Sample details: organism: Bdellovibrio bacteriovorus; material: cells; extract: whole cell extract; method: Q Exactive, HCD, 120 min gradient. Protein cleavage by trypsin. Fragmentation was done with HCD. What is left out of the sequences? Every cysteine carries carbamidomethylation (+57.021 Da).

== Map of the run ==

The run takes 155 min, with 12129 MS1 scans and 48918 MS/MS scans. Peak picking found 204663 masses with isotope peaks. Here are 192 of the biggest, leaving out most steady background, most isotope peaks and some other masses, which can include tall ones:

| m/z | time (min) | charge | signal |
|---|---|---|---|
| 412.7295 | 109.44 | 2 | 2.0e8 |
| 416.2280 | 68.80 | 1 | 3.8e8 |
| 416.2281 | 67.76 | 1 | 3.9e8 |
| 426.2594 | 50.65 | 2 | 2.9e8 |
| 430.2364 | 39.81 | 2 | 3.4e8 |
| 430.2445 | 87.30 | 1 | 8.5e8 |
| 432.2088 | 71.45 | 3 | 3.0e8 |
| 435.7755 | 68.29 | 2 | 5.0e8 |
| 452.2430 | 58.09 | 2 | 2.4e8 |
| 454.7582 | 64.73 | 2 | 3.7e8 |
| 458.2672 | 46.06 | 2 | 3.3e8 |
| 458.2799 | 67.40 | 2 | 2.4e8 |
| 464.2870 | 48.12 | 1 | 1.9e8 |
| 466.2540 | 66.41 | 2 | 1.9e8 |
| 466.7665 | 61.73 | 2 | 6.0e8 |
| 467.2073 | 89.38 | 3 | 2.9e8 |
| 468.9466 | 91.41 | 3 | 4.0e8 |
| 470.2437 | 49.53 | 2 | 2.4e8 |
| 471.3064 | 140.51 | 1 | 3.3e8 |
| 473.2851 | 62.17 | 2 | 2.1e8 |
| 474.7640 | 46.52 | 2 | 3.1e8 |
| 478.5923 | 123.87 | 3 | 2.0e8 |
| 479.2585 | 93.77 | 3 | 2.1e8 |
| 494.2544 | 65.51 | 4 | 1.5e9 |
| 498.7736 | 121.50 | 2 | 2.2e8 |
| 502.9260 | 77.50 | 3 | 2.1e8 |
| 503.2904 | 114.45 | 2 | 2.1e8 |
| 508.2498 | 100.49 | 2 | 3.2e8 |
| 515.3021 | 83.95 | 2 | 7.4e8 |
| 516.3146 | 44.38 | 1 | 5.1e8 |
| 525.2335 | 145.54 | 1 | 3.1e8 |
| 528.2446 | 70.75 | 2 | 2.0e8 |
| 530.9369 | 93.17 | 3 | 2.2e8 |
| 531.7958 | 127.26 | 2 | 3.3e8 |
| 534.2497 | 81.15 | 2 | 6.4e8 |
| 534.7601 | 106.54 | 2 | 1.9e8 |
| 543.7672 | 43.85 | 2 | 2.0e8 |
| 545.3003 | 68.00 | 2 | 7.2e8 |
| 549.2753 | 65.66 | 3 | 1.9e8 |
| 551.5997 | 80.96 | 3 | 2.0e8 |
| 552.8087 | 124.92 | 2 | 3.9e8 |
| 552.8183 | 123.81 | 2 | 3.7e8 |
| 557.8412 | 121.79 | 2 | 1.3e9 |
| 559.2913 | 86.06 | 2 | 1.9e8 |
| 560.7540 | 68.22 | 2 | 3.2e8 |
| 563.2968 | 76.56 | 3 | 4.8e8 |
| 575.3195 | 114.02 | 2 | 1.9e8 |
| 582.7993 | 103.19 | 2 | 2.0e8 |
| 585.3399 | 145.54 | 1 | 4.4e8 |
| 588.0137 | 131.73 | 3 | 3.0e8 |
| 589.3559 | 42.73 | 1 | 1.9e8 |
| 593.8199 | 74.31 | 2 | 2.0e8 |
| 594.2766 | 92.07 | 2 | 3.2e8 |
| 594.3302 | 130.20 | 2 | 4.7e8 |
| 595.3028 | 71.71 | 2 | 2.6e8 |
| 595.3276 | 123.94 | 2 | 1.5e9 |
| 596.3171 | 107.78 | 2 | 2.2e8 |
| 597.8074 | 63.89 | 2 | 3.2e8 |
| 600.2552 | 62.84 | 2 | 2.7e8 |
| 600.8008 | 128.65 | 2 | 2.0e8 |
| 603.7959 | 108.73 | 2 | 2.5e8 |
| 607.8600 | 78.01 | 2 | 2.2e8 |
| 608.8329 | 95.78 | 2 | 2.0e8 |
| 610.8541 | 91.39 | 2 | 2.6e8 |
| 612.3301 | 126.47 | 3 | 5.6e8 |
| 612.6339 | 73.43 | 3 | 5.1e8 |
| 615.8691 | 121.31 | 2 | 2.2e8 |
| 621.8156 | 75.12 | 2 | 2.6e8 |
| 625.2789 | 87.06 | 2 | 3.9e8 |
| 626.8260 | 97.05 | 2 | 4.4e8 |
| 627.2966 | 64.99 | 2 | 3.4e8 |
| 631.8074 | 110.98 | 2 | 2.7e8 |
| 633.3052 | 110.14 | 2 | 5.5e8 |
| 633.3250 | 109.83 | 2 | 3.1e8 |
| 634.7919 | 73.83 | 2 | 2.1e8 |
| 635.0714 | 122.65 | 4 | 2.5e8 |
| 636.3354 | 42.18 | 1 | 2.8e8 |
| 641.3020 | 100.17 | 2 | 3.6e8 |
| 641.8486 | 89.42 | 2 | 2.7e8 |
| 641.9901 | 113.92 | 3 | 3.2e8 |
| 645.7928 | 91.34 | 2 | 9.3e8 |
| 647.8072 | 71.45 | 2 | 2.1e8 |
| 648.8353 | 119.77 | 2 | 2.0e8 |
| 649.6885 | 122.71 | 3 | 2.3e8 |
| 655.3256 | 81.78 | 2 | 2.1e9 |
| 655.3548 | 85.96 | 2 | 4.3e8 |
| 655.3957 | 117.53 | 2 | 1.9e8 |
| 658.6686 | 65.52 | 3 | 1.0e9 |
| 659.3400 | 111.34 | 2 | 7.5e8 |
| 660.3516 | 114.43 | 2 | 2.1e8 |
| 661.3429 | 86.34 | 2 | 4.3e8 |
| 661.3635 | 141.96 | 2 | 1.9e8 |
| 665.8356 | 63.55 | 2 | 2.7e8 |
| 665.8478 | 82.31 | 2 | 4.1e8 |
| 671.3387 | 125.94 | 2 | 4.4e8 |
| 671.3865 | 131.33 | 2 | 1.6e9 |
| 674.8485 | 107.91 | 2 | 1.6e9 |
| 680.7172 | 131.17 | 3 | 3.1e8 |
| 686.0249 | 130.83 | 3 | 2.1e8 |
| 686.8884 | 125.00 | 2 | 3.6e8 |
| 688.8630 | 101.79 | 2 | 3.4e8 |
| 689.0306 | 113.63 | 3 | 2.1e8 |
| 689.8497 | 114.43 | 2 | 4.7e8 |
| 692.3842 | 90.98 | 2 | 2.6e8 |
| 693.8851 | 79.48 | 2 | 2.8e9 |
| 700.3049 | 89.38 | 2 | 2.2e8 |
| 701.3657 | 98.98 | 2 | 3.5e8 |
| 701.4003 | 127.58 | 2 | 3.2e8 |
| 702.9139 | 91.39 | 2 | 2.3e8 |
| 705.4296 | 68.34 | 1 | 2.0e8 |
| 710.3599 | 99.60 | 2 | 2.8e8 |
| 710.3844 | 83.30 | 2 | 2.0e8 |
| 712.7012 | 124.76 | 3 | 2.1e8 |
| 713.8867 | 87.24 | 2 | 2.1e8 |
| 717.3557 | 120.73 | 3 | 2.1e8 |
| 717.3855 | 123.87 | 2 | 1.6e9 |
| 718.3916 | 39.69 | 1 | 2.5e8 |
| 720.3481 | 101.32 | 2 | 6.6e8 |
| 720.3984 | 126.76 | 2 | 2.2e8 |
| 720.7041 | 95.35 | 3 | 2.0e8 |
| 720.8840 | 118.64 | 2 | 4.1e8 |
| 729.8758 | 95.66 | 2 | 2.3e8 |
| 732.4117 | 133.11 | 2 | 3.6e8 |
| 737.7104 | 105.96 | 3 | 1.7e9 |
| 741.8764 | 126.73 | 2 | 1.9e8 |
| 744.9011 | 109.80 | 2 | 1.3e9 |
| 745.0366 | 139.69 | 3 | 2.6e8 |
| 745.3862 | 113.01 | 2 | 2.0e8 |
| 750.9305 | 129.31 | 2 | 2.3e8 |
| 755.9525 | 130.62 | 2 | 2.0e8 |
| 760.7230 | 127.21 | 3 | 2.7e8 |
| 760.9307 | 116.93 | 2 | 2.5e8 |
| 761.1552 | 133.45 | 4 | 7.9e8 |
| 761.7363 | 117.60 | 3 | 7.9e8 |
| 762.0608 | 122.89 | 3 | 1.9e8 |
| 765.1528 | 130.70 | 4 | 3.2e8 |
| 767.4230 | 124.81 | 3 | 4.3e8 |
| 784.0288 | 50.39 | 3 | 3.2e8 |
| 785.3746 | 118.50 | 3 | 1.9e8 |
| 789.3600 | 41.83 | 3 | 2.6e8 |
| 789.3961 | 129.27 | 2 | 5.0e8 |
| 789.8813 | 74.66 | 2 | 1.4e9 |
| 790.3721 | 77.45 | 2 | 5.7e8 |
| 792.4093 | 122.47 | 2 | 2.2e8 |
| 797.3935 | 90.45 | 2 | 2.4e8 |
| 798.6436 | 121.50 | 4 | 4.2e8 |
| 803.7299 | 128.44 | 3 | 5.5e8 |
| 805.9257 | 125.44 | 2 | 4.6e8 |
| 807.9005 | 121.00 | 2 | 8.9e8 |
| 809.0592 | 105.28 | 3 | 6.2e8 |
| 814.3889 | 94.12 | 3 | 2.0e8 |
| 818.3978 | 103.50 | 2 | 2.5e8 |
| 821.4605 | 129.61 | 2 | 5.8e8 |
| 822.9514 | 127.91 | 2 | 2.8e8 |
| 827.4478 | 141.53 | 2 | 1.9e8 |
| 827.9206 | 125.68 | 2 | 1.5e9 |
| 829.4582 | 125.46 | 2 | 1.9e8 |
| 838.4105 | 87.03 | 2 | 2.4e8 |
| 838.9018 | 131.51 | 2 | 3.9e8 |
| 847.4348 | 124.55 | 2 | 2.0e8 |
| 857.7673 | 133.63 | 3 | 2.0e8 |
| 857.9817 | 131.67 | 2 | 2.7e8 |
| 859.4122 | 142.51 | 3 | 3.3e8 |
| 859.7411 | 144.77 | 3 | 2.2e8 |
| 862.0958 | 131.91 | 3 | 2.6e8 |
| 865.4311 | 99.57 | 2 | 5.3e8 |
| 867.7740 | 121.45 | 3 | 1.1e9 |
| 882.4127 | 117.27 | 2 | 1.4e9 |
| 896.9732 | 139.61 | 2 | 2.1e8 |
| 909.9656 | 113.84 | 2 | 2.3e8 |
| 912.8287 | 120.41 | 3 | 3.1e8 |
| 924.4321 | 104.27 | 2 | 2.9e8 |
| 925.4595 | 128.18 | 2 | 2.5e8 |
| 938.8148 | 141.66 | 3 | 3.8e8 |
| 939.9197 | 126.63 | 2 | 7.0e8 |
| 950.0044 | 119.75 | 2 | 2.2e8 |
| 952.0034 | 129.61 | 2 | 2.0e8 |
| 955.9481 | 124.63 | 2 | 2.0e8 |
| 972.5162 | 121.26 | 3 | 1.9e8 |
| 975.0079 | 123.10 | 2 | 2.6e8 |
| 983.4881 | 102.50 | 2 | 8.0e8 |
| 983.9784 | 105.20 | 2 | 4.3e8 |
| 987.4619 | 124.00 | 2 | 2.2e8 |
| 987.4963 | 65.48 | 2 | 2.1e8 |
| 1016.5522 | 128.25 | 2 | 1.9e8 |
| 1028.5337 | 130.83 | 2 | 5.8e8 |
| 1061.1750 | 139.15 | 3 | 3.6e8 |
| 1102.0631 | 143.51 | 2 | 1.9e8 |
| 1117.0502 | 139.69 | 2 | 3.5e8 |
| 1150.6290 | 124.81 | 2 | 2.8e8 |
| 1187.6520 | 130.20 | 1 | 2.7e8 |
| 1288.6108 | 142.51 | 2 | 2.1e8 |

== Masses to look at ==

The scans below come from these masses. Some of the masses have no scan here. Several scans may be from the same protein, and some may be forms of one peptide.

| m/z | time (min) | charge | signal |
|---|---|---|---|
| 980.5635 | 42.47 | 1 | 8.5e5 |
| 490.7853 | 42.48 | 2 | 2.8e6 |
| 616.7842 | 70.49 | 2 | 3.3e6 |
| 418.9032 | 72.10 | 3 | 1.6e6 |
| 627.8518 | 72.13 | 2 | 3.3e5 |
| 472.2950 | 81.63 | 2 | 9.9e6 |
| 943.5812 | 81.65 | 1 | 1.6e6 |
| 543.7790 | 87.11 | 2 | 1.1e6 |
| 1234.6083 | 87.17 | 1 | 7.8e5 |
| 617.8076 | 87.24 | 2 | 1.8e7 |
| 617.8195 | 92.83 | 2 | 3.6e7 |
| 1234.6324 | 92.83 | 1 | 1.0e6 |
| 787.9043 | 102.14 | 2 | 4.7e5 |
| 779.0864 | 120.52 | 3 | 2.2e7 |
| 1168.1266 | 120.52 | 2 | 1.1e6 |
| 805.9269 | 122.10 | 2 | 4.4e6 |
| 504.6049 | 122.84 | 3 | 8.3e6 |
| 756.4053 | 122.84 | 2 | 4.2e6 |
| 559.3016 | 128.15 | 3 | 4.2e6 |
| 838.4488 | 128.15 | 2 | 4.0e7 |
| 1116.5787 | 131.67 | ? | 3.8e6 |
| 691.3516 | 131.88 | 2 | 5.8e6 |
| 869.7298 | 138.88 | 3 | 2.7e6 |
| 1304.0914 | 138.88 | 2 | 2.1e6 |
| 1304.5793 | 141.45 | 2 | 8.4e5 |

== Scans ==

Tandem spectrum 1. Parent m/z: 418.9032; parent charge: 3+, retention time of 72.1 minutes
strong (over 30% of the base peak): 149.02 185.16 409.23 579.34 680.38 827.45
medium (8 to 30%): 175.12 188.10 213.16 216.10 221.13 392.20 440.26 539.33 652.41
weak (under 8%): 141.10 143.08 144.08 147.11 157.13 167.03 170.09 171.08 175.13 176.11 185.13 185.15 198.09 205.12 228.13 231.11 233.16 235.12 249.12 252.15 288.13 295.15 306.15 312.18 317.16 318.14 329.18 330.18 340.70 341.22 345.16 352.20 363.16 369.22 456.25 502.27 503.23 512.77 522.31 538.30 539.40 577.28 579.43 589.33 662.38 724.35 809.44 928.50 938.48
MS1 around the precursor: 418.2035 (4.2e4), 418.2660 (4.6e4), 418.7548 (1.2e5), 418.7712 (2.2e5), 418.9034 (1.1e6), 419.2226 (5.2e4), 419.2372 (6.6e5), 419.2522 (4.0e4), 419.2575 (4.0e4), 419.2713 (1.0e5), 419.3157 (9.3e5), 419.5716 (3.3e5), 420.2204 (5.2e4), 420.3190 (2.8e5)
First choice: VINTFTGLPHR (99%)
Labelled peaks: 409.23: y3+; 680.38: y6+; 185.16: a2+; 579.34: y5+; 827.45: y7+; 175.12: y1+; 213.16: b2+; 188.10: int(NT-CO); 221.13: int(TF-CO); 216.10: int(NT); 392.20: y3-NH3+; 198.09: int(NT-H2O); 928.50: y8+; 235.12: int(PH); 312.18: y2+; 522.31: y4+; 205.12: y3++; 249.12: int(TF); 228.13: int(IN); 345.16: int(NTF-H2O); 295.15: y2-NH3+; 809.44: y7-H2O+; 231.11: int(TF-H2O); 363.16: int(NTF); 512.77: y9-H2O++; 662.38: y6-H2O+; 288.13: int(FTG-H2O); 340.70: y6++; 329.18: int(INT); 306.15: int(FTG)
Likely interfering peptide: ALIVAPPR (2+, m/z 418.77): 185.13: b2+; 369.22: y3+; 440.26: y4+; 539.33: y5+; 652.41: y6+

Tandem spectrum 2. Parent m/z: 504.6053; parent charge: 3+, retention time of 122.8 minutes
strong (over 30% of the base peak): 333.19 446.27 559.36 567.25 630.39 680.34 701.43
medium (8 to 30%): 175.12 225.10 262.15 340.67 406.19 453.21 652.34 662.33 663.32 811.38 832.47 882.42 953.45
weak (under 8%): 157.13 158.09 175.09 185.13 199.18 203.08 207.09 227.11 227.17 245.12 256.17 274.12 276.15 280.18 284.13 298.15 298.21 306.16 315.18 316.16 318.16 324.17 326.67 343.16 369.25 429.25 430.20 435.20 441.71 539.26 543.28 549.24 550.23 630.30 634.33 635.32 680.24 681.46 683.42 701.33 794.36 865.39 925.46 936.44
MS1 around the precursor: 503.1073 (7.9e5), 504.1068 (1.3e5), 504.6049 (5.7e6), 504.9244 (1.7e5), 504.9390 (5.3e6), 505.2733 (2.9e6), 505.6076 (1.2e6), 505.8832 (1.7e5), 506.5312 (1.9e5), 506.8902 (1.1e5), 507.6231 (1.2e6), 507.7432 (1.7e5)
First choice: HSVENIMAAILASR (50%); alternatively HSVENLMAAILASR (50%)
These differ only by I and L, which have the same mass.
Labelled peaks, taking the likeliest candidate: 680.34: b6+; 701.43: y7+; 567.25: b5+; 446.27: y4+; 630.39: y6+; 559.36: y5+; 333.19: y3+; 832.47: y8+; 652.34: a6+; 953.45: b9+; 175.12: y1+; 811.38: b7+; 225.10: b2+; 453.21: b4+; 882.42: b8+; 662.33: b6-H2O+; 406.19: b7++; 340.67: b6++; 262.15: y2+; 245.12: y2-NH3+; 324.17: b3+; 256.17: int(AAI); 441.71: b8++; 157.13: int(AI-CO); 549.24: b5-H2O+; 316.16: y3-NH3+; 550.23: b5-NH3+; 185.13: int(AI); 539.26: a5+; 158.09: y1-NH3+; 274.12: int(MAA); 429.25: y4-NH3+; 369.25: int(AAIL); 284.13: b5++; 203.08: int(MA); 298.21: int(AIL); 199.18: int(IL-CO); 227.17: int(IL); 227.11: b4++; 175.09: int(MA-CO); 865.39: b8-NH3+; 794.36: b7-NH3+; 683.42: y7-H2O+; 925.46: a9+; 435.20: b4-H2O+; 280.18: y5++; 343.16: int(VEN); 315.18: y3-H2O+; 430.20: int(SVEN); 207.09: b2-H2O+; 306.16: b3-H2O+

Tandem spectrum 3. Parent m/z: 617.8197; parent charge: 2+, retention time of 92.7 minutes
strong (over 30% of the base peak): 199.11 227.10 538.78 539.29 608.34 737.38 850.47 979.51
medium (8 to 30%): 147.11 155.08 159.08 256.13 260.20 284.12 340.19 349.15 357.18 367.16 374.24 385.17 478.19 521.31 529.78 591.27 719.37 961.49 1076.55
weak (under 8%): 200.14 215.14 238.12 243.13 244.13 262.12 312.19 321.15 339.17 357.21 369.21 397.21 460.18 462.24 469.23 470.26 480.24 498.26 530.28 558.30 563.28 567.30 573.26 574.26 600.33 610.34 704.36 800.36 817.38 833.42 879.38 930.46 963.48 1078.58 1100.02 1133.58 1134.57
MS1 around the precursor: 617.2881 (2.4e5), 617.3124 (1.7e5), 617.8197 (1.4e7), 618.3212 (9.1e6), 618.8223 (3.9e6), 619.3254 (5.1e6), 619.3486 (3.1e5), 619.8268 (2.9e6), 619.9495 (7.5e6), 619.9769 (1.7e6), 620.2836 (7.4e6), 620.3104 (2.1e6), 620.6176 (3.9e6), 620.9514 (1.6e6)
First choice: TGPEIESFNIK (99%)
Labelled peaks: 850.47: y7+; 737.38: y6+; 227.10: int(PE); 539.29: y9++ isotope; 538.78: y9++; 979.51: y8+; 608.34: y5+; 199.11: int(PE-CO); 284.12: int(GPE); 340.19: int(PEI); 374.24: y3+; 155.08: int(GP); 385.17: b4+; 521.31: y4+; 147.11: y1+; 367.16: b4-H2O+; 256.13: b3+; 260.20: y2+; 961.49: y8-H2O+; 159.08: b2+; 719.37: y6-H2O+; 349.15: int(SFN); 529.78: y9-H2O++; 357.18: a4+; 470.26: a5+; 498.26: b5+; 262.12: int(FN); 469.23: int(PEIE); 357.21: y3-NH3+; 215.14: int(EI-CO); 567.30: y10++; 243.13: int(EI); 1133.58: y10+; 238.12: b3-H2O+; 480.24: b5-H2O+; 462.24: int(SFNI); 397.21: int(GPEI)

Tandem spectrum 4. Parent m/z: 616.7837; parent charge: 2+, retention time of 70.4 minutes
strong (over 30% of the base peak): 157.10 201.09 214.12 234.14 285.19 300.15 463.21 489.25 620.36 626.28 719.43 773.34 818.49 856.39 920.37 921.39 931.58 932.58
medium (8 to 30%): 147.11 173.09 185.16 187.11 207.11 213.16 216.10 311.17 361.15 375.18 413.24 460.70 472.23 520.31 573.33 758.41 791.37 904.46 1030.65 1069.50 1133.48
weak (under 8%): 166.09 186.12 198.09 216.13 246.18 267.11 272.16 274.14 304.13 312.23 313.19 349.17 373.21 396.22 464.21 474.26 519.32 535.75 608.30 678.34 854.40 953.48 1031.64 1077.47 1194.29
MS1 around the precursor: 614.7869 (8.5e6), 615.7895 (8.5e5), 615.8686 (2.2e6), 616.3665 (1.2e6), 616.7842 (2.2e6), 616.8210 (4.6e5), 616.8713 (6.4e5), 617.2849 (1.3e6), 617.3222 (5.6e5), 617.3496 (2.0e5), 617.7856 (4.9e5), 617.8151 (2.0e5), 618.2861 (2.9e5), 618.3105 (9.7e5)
First choice: VGGVM[+15.9949]FYNDSK (99%)
Labelled peaks: 773.34: y6+; 920.37: y7+; 214.12: b3+; 234.14: y2+; 856.39: y7-CH4SO+; 626.28: y5+; 285.19: a4+; 463.21: y4+; 157.10: b2+; 1069.50: y10-CH4SO+; 1133.48: y10+; 147.11: y1+; 361.15: int(GGVM[+15.9949]); 460.70: y7++; 186.12: a3+; 313.19: b4+; 349.17: y3+; 304.13: int(GVM[+15.9949]); 216.13: y2-H2O+; 396.22: b5-CH4SO+

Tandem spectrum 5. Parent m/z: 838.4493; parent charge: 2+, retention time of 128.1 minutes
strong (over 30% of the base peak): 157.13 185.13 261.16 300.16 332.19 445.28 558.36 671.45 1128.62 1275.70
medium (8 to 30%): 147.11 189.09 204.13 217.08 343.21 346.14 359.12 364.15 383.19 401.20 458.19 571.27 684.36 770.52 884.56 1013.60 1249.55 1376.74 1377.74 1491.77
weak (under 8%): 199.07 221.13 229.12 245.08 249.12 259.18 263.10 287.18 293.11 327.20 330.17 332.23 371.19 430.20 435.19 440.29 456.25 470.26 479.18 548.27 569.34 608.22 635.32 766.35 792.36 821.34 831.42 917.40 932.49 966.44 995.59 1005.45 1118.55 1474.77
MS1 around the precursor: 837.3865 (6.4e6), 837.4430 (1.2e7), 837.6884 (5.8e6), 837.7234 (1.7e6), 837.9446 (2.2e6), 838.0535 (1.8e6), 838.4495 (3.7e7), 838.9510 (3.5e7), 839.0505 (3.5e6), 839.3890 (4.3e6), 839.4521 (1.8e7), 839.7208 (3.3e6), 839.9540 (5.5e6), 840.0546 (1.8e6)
First choice: ALDTFDENVILIAGGK (99%)
Labelled peaks: 332.19: y4+; 157.13: a2+; 1128.62: y11+; 558.36: y6+; 671.45: y7+; 445.28: y5+; 185.13: b2+; 300.16: b3+; 261.16: y3+; 1275.70: y12+; 217.08: int(DT); 884.56: y9+; 1013.60: y10+; 401.20: b4+; 383.19: b4-H2O+; 346.14: int(DTF-H2O); 1491.77: y14+; 458.19: int(DENV); 204.13: y2+; 364.15: int(DTF); 189.09: int(DT-CO); 770.52: y8+; 359.12: int(DEN); 1377.74: y13+ isotope; 1376.74: y13+; 147.11: y1+; 229.12: int(LD); 221.13: int(TF-CO); 1005.45: b9+; 327.20: int(NVI); 440.29: int(NVIL); 479.18: int(DTFD); 245.08: int(DE); 199.07: int(DT-H2O); 456.25: int(ENVI); 995.59: y10-H2O+; 263.10: int(FD); 548.27: b5+; 249.12: int(TF); 330.17: int(LDT)

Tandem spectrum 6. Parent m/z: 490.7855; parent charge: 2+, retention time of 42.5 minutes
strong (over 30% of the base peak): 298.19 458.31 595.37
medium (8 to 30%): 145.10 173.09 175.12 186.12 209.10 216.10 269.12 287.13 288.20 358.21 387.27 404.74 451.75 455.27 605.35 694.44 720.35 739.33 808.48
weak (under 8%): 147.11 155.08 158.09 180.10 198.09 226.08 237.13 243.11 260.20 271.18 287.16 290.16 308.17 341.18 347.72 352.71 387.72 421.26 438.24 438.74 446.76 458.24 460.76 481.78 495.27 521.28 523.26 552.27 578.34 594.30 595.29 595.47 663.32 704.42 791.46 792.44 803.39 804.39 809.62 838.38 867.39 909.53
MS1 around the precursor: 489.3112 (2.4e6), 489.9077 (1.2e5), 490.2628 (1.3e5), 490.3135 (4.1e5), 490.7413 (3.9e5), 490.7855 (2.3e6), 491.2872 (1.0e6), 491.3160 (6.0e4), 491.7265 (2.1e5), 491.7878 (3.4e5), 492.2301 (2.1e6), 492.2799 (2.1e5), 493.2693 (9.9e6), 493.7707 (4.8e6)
First choice: ATNVHAVLR (99%)
Labelled peaks: 595.37: y5+; 458.31: y4+; 298.19: y5++; 808.48: y7+; 694.44: y6+; 175.12: y1+; 269.12: b3-H2O+; 287.13: b3+; 404.74: y7++; 455.27: y8++; 387.27: y3+; 145.10: a2+; 288.20: y2+; 173.09: b2+; 216.10: int(TN); 209.10: int(HA); 155.08: b2-H2O+; 271.18: y2-NH3+; 481.78: p-H2O++; 308.17: int(VHA); 578.34: y5-NH3+; 347.72: y6++; 594.30: b6+; 523.26: b5+; 158.09: y1-NH3+; 198.09: int(TN-H2O); 421.26: int(HAVL); 495.27: a5+; 237.13: int(VH)

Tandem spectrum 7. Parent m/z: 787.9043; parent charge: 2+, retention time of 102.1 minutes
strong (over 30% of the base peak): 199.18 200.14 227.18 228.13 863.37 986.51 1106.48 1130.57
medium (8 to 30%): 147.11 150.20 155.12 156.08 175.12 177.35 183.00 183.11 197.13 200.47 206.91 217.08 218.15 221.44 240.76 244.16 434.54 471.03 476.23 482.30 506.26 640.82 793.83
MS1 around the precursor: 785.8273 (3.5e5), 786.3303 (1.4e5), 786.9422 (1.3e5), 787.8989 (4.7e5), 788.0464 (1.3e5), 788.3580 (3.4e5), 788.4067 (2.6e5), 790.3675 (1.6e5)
First choice: unknown

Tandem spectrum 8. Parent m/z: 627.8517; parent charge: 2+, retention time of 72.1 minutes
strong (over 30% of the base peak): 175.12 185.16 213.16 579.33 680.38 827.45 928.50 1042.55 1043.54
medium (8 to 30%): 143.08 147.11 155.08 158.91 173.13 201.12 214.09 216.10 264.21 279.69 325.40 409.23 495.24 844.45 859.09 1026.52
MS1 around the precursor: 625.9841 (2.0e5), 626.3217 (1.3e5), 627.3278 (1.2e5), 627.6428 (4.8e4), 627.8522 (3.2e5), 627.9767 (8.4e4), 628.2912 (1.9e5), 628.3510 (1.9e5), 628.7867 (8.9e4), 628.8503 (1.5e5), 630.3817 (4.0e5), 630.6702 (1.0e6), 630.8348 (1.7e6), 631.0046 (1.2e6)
The same neutral mass as scan 1, in a different charge state and at about the same time. Shared peaks include scan 1's b2+, y1+, y3+, y5+, y6+, y7+ and y8+.
First choice: VINTFTGLPHR (99%)
Labelled peaks: 680.38: y6+; 185.16: a2+; 827.45: y7+; 928.50: y8+; 1042.55: y9+; 175.12: y1+; 579.33: y5+; 213.16: b2+; 409.23: y3+; 216.10: int(NT)

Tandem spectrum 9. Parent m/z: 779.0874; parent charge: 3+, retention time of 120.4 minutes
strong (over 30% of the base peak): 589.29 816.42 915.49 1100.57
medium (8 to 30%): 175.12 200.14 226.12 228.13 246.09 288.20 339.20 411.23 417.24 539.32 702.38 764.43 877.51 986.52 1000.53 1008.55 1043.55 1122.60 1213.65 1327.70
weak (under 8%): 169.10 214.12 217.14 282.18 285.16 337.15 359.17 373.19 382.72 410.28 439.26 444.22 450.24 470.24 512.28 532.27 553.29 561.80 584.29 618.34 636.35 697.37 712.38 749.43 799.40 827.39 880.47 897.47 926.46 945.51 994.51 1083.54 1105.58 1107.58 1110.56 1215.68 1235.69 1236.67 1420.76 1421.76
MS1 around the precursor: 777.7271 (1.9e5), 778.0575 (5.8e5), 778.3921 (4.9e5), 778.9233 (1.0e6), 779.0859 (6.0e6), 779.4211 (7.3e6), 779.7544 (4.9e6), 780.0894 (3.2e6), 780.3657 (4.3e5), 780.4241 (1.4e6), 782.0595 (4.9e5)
First choice: KPALEPQIMNIGGAVNIGDEIR (99%)
Labelled peaks: 1100.57: y11+; 816.42: y7+; 589.29: y5+; 915.49: y8+; 1043.55: y10+; 877.51: b8+; 1122.60: b10+; 764.43: b7+; 539.32: b5+; 702.38: y6+; 226.12: int(PQ); 288.20: y2+; 417.24: y3+; 1327.70: y13+; 1008.55: b9+; 1213.65: y12+; 175.12: y1+; 411.23: int(PALE); 246.09: int(MN); 339.20: int(PQI); 200.14: int(NI-CO); 986.52: y9+; 228.13: int(NI); 439.26: b8++; 584.29: int(PQIMN); 561.80: b10++; 1083.54: y11-NH3+; 799.40: y7-NH3+; 282.18: int(PAL); 618.34: b11++; 410.28: b4+; 697.37: int(PQIMNI); 359.17: int(IMN); 169.10: int(PA); 285.16: int(NIG); 1235.69: b11+; 382.72: b7++; 373.19: int(QIM); 1105.58: b10-NH3+; 553.29: b10-NH3++; 532.27: y4+; 897.47: y8-H2O+; 1421.76: b14+ isotope; 470.24: int(PQIM); 1420.76: b14+; 214.12: int(VN)

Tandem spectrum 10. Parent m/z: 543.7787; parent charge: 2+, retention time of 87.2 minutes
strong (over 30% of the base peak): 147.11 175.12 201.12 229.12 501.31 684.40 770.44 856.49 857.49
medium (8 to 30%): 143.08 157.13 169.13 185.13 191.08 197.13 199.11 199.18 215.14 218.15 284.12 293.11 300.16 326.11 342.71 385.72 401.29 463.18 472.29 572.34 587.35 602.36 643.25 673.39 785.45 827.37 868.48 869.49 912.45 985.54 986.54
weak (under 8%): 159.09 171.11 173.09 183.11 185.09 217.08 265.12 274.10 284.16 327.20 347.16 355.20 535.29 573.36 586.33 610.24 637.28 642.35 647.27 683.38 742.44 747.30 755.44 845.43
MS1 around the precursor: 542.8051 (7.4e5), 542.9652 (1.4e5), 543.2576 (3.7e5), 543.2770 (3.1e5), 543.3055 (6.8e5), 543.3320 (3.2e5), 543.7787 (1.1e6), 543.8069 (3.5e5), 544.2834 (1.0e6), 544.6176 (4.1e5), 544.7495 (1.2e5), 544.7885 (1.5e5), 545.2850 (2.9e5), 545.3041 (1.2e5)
First choice: no peptide assigned
Some peaks fit a peptide that may have been co-isolated: VEATPADILR (2+, m/z 542.80): 175.12: y1+; 229.12: b2+; 300.16: b3+; 401.29: y3+; 587.35: y5+; 684.40: y6+; 785.45: y7+; 856.49: y8+; 985.54: y9+

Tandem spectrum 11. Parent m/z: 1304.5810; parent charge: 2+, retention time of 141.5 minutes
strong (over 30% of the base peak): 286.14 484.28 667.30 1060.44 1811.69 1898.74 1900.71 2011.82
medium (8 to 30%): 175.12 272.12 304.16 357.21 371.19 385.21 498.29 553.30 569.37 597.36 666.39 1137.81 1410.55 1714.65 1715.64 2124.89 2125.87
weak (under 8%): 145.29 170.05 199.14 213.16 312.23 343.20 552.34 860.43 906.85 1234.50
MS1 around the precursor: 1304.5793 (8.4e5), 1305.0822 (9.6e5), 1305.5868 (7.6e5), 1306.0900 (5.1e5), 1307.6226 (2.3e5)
First choice: unidentified

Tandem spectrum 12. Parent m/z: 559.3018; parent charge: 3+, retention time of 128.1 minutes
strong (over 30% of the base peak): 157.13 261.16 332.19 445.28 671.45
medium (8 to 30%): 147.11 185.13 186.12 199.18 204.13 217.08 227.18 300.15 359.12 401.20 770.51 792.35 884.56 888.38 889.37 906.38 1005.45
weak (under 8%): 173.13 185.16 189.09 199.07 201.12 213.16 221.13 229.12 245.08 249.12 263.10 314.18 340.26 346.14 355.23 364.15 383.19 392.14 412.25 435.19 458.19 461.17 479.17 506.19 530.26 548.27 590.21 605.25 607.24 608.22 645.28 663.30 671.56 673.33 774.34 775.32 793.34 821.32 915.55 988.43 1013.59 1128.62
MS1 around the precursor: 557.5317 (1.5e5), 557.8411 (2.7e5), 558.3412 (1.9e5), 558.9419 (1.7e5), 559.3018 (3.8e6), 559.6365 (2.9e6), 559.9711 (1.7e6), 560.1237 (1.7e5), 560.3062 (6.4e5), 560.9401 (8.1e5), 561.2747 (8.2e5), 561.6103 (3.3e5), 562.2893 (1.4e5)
Same neutral mass as scan 5, in a different charge state and at about the same time. Recurring here: scan 5's y3+, y4+, y5+, y7+, y8+, y9+, y10+ and y11+.
First choice: ALDTFDENVILIAGGK (99%)
Labelled peaks: 332.19: y4+; 671.45: y7+; 445.28: y5+; 157.13: a2+; 261.16: y3+; 185.13: b2+; 227.18: int(IL); 199.18: int(IL-CO); 217.08: int(DT); 906.38: b8+; 204.13: y2+; 1005.45: b9+; 770.51: y8+; 300.15: b3+; 147.11: y1+; 401.20: b4+; 359.12: int(DEN); 889.37: b8-H2O+ isotope; 884.56: y9+; 792.35: b7+; 186.12: y2-H2O+; 888.38: b8-H2O+; 346.14: int(DTF-H2O); 364.15: int(DTF); 221.13: int(TF-CO); 479.17: int(DTFD); 663.30: b6+; 189.09: int(DT-CO); 263.10: int(FD); 245.08: int(DE); 506.19: int(FDEN); 548.27: b5+; 458.19: int(DENV); 1128.62: y11+; 645.28: b6-H2O+; 383.19: b4-H2O+; 530.26: b5-H2O+; 1013.59: y10+; 340.26: int(ILI); 201.12: int(LD-CO); 988.43: b9-NH3+; 355.23: int(LIAG); 314.18: y4-H2O+; 185.16: int(VI-CO); 213.16: int(VI); 229.12: int(LD); 199.07: int(DT-H2O); 249.12: int(TF); 392.14: int(FDE)

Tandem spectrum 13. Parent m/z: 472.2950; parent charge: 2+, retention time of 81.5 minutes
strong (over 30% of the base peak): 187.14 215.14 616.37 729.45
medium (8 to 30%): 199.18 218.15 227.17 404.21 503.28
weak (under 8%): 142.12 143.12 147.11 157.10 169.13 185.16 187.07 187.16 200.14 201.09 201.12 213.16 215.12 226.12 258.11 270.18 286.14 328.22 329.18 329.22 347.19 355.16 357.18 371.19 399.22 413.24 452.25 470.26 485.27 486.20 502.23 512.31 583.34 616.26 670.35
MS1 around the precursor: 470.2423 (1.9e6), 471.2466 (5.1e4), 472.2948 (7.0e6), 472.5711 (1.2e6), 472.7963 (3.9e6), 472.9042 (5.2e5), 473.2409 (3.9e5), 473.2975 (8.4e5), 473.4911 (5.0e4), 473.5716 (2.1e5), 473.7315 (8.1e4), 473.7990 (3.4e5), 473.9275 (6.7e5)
First choice: TLILVGEAK (99%)
Labelled peaks: 187.14: a2+; 729.45: y7+; 616.37: y6+; 215.14: b2+; 503.28: y5+; 404.21: y4+; 218.15: y2+; 199.18: int(LI-CO); 227.17: int(LI); 328.22: b3+; 258.11: int(GEA); 329.18: y3-H2O+; 147.11: y1+; 286.14: int(VGE); 357.18: int(VGEA); 399.22: int(LVGE); 213.16: int(LV); 187.07: int(GE); 200.14: y2-H2O+; 185.16: int(LV-CO); 485.27: y5-H2O+; 347.19: y3+; 157.10: int(VG); 270.18: int(LVG); 201.12: y2-NH3+; 201.09: int(EA)

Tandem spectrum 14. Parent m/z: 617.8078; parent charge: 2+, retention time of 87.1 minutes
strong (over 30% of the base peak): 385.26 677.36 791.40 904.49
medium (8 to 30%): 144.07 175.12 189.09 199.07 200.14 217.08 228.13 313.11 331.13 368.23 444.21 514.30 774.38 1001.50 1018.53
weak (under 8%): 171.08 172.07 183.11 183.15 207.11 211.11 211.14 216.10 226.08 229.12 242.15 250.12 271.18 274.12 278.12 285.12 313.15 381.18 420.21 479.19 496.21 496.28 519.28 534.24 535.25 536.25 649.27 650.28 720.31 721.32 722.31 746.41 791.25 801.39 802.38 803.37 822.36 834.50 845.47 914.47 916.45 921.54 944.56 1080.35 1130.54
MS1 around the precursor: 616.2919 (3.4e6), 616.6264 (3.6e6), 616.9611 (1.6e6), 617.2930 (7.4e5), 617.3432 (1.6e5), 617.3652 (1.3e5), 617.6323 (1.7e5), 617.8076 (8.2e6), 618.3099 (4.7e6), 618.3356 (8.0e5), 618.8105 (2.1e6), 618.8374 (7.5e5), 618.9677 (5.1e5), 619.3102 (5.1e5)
First choice: DTNLNYEPLR (99%)
Labelled peaks: 791.40: y6+; 385.26: y3+; 677.36: y5+; 904.49: y7+; 514.30: y4+; 331.13: b3+; 368.23: y3-NH3+; 313.11: b3-H2O+; 175.12: y1+; 189.09: a2+; 199.07: b2-H2O+; 1018.53: y8+; 200.14: int(NL-CO); 774.38: y6-NH3+; 217.08: b2+; 228.13: int(NL); 444.21: b4+; 1001.50: y8-NH3+; 721.32: b6+; 216.10: int(TN); 183.15: int(PL-CO); 278.12: int(NY); 211.14: int(PL); 250.12: int(NY-CO); 271.18: y2-NH3+

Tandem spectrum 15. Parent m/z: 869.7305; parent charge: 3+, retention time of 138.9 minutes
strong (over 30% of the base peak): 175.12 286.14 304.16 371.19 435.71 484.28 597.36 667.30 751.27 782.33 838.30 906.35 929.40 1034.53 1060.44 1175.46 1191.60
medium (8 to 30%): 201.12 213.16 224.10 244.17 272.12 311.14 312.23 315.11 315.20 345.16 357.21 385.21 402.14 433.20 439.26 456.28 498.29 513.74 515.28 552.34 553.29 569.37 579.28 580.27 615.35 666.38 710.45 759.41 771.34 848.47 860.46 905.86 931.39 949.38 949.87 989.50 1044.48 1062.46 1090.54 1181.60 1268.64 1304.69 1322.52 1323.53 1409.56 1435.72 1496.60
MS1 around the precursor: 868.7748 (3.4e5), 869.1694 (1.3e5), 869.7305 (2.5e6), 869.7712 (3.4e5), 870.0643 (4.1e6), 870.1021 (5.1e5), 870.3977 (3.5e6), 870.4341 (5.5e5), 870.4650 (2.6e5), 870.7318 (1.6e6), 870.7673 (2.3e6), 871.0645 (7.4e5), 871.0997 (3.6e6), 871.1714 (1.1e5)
First choice: IGDVVLLSPGCSSFDMFDSFEER (99%)
Labelled peaks: 929.40: y7+; 667.30: y5+; 782.33: y6+; 1175.46: y9+; 1060.44: y8+; 484.28: b5+; 597.36: b6+; 286.14: b3+; 906.35: y15++ isotope; 371.19: int(GDVV); 304.16: y2+; 175.12: y1+; 1323.53: y10+ isotope; 905.86: y15++; 1322.52: y10+; 385.21: b4+; 315.11: int(PGC); 1409.56: y11+; 272.12: int(GDV); 1496.60: y12+; 357.21: a4+; 949.87: y16++ isotope; 1062.46: y18++; 580.27: y4+; 433.20: y3+; 710.45: b7+; 402.14: int(SPGC); 569.37: a6+; 949.38: y16++; 312.23: int(VVL); 201.12: int(LS); 456.28: a5+; 213.16: int(VL)

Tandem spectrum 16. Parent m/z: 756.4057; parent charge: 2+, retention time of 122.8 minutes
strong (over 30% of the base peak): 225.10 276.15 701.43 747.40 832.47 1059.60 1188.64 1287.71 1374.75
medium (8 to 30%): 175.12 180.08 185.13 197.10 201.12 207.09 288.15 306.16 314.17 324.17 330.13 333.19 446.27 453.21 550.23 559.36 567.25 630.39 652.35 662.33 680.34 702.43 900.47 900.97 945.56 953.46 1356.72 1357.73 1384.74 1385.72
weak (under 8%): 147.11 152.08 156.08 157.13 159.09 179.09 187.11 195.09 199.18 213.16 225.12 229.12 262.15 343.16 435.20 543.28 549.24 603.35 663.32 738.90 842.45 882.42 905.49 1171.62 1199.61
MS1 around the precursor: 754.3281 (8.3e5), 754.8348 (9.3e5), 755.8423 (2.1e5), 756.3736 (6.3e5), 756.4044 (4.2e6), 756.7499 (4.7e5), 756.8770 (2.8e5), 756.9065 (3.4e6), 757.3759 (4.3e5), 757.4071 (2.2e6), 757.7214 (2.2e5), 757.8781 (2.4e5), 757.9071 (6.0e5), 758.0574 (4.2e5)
First choice: HSVENIMAAILASR (50%); alternatively HSVENLMAAILASR (50%)
These differ only by I and L, which have the same mass.
Labelled peaks, taking the likeliest candidate: 225.10: b2+; 1374.75: y13+; 832.47: y8+; 1287.71: y12+; 1188.64: y11+; 1059.60: y10+; 747.40: p-H2O++; 701.43: y7+; 945.56: y9+; 175.12: y1+; 324.17: b3+; 630.39: y6+; 680.34: b6+; 567.25: b5+; 185.13: int(AI); 453.21: b4+; 201.12: int(VE-CO); 333.19: y3+; 197.10: a2+; 953.46: b9+; 550.23: b5-NH3+; 306.16: b3-H2O+; 207.09: b2-H2O+; 446.27: y4+; 652.35: a6+; 662.33: b6-H2O+; 559.36: y5+; 262.15: y2+; 157.13: int(AI-CO); 663.32: b6-NH3+; 435.20: b4-H2O+; 549.24: b5-H2O+; 187.11: int(SV); 343.16: int(VEN); 1171.62: y11-NH3+; 229.12: int(VE); 882.42: b8+

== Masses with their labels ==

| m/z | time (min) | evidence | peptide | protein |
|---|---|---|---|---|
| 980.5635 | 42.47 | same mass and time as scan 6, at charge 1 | ATNVHAVLR | murD |
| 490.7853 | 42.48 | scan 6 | ATNVHAVLR | murD |
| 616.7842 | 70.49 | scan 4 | VGGVM[+15.9949]FYNDSK | murD |
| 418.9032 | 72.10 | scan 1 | VINTFTGLPHR | murD |
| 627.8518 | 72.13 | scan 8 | VINTFTGLPHR | murD |
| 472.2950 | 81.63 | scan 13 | TLILVGEAK | murD |
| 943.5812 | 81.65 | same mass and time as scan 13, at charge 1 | TLILVGEAK | murD |
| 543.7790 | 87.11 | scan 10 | unknown | - |
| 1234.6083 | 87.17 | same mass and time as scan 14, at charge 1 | DTNLNYEPLR | murD |
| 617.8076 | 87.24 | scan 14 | DTNLNYEPLR | murD |
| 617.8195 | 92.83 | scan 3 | TGPEIESFNIK | murD |
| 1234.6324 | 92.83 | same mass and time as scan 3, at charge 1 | TGPEIESFNIK | murD |
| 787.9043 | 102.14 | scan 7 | unknown | - |
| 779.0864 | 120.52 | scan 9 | KPALEPQIMNIGGAVNIGDEIR | murD |
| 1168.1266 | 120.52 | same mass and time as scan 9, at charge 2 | KPALEPQIMNIGGAVNIGDEIR | murD |
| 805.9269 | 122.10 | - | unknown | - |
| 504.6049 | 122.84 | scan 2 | HSVENIMAAILASR (I or L uncertain) | murD |
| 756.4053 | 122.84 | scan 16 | HSVENIMAAILASR (I or L uncertain) | murD |
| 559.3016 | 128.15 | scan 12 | ALDTFDENVILIAGGK | murD |
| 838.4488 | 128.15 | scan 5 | ALDTFDENVILIAGGK | murD |
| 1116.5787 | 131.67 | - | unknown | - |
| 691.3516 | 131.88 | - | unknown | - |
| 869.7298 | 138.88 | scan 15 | IGDVVLLSPGCSSFDMFDSFEER | murD |
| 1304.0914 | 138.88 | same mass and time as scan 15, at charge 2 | IGDVVLLSPGCSSFDMFDSFEER | murD |
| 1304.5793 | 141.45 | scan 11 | unknown | - |

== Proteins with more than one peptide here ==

- Scans 1, 2, 3, 4, 5, 6, 8, 9, 12, 13, 14, 15 and 16: 10 peptides of UDP-N-acetylmuramoylalanine--D-glutamate ligase (murD, Q6MIF8). These scans cover residues 250-271, 274-284, 292-305, 317-327, 334-379, 388-396 and 428-450 of its 462 residues.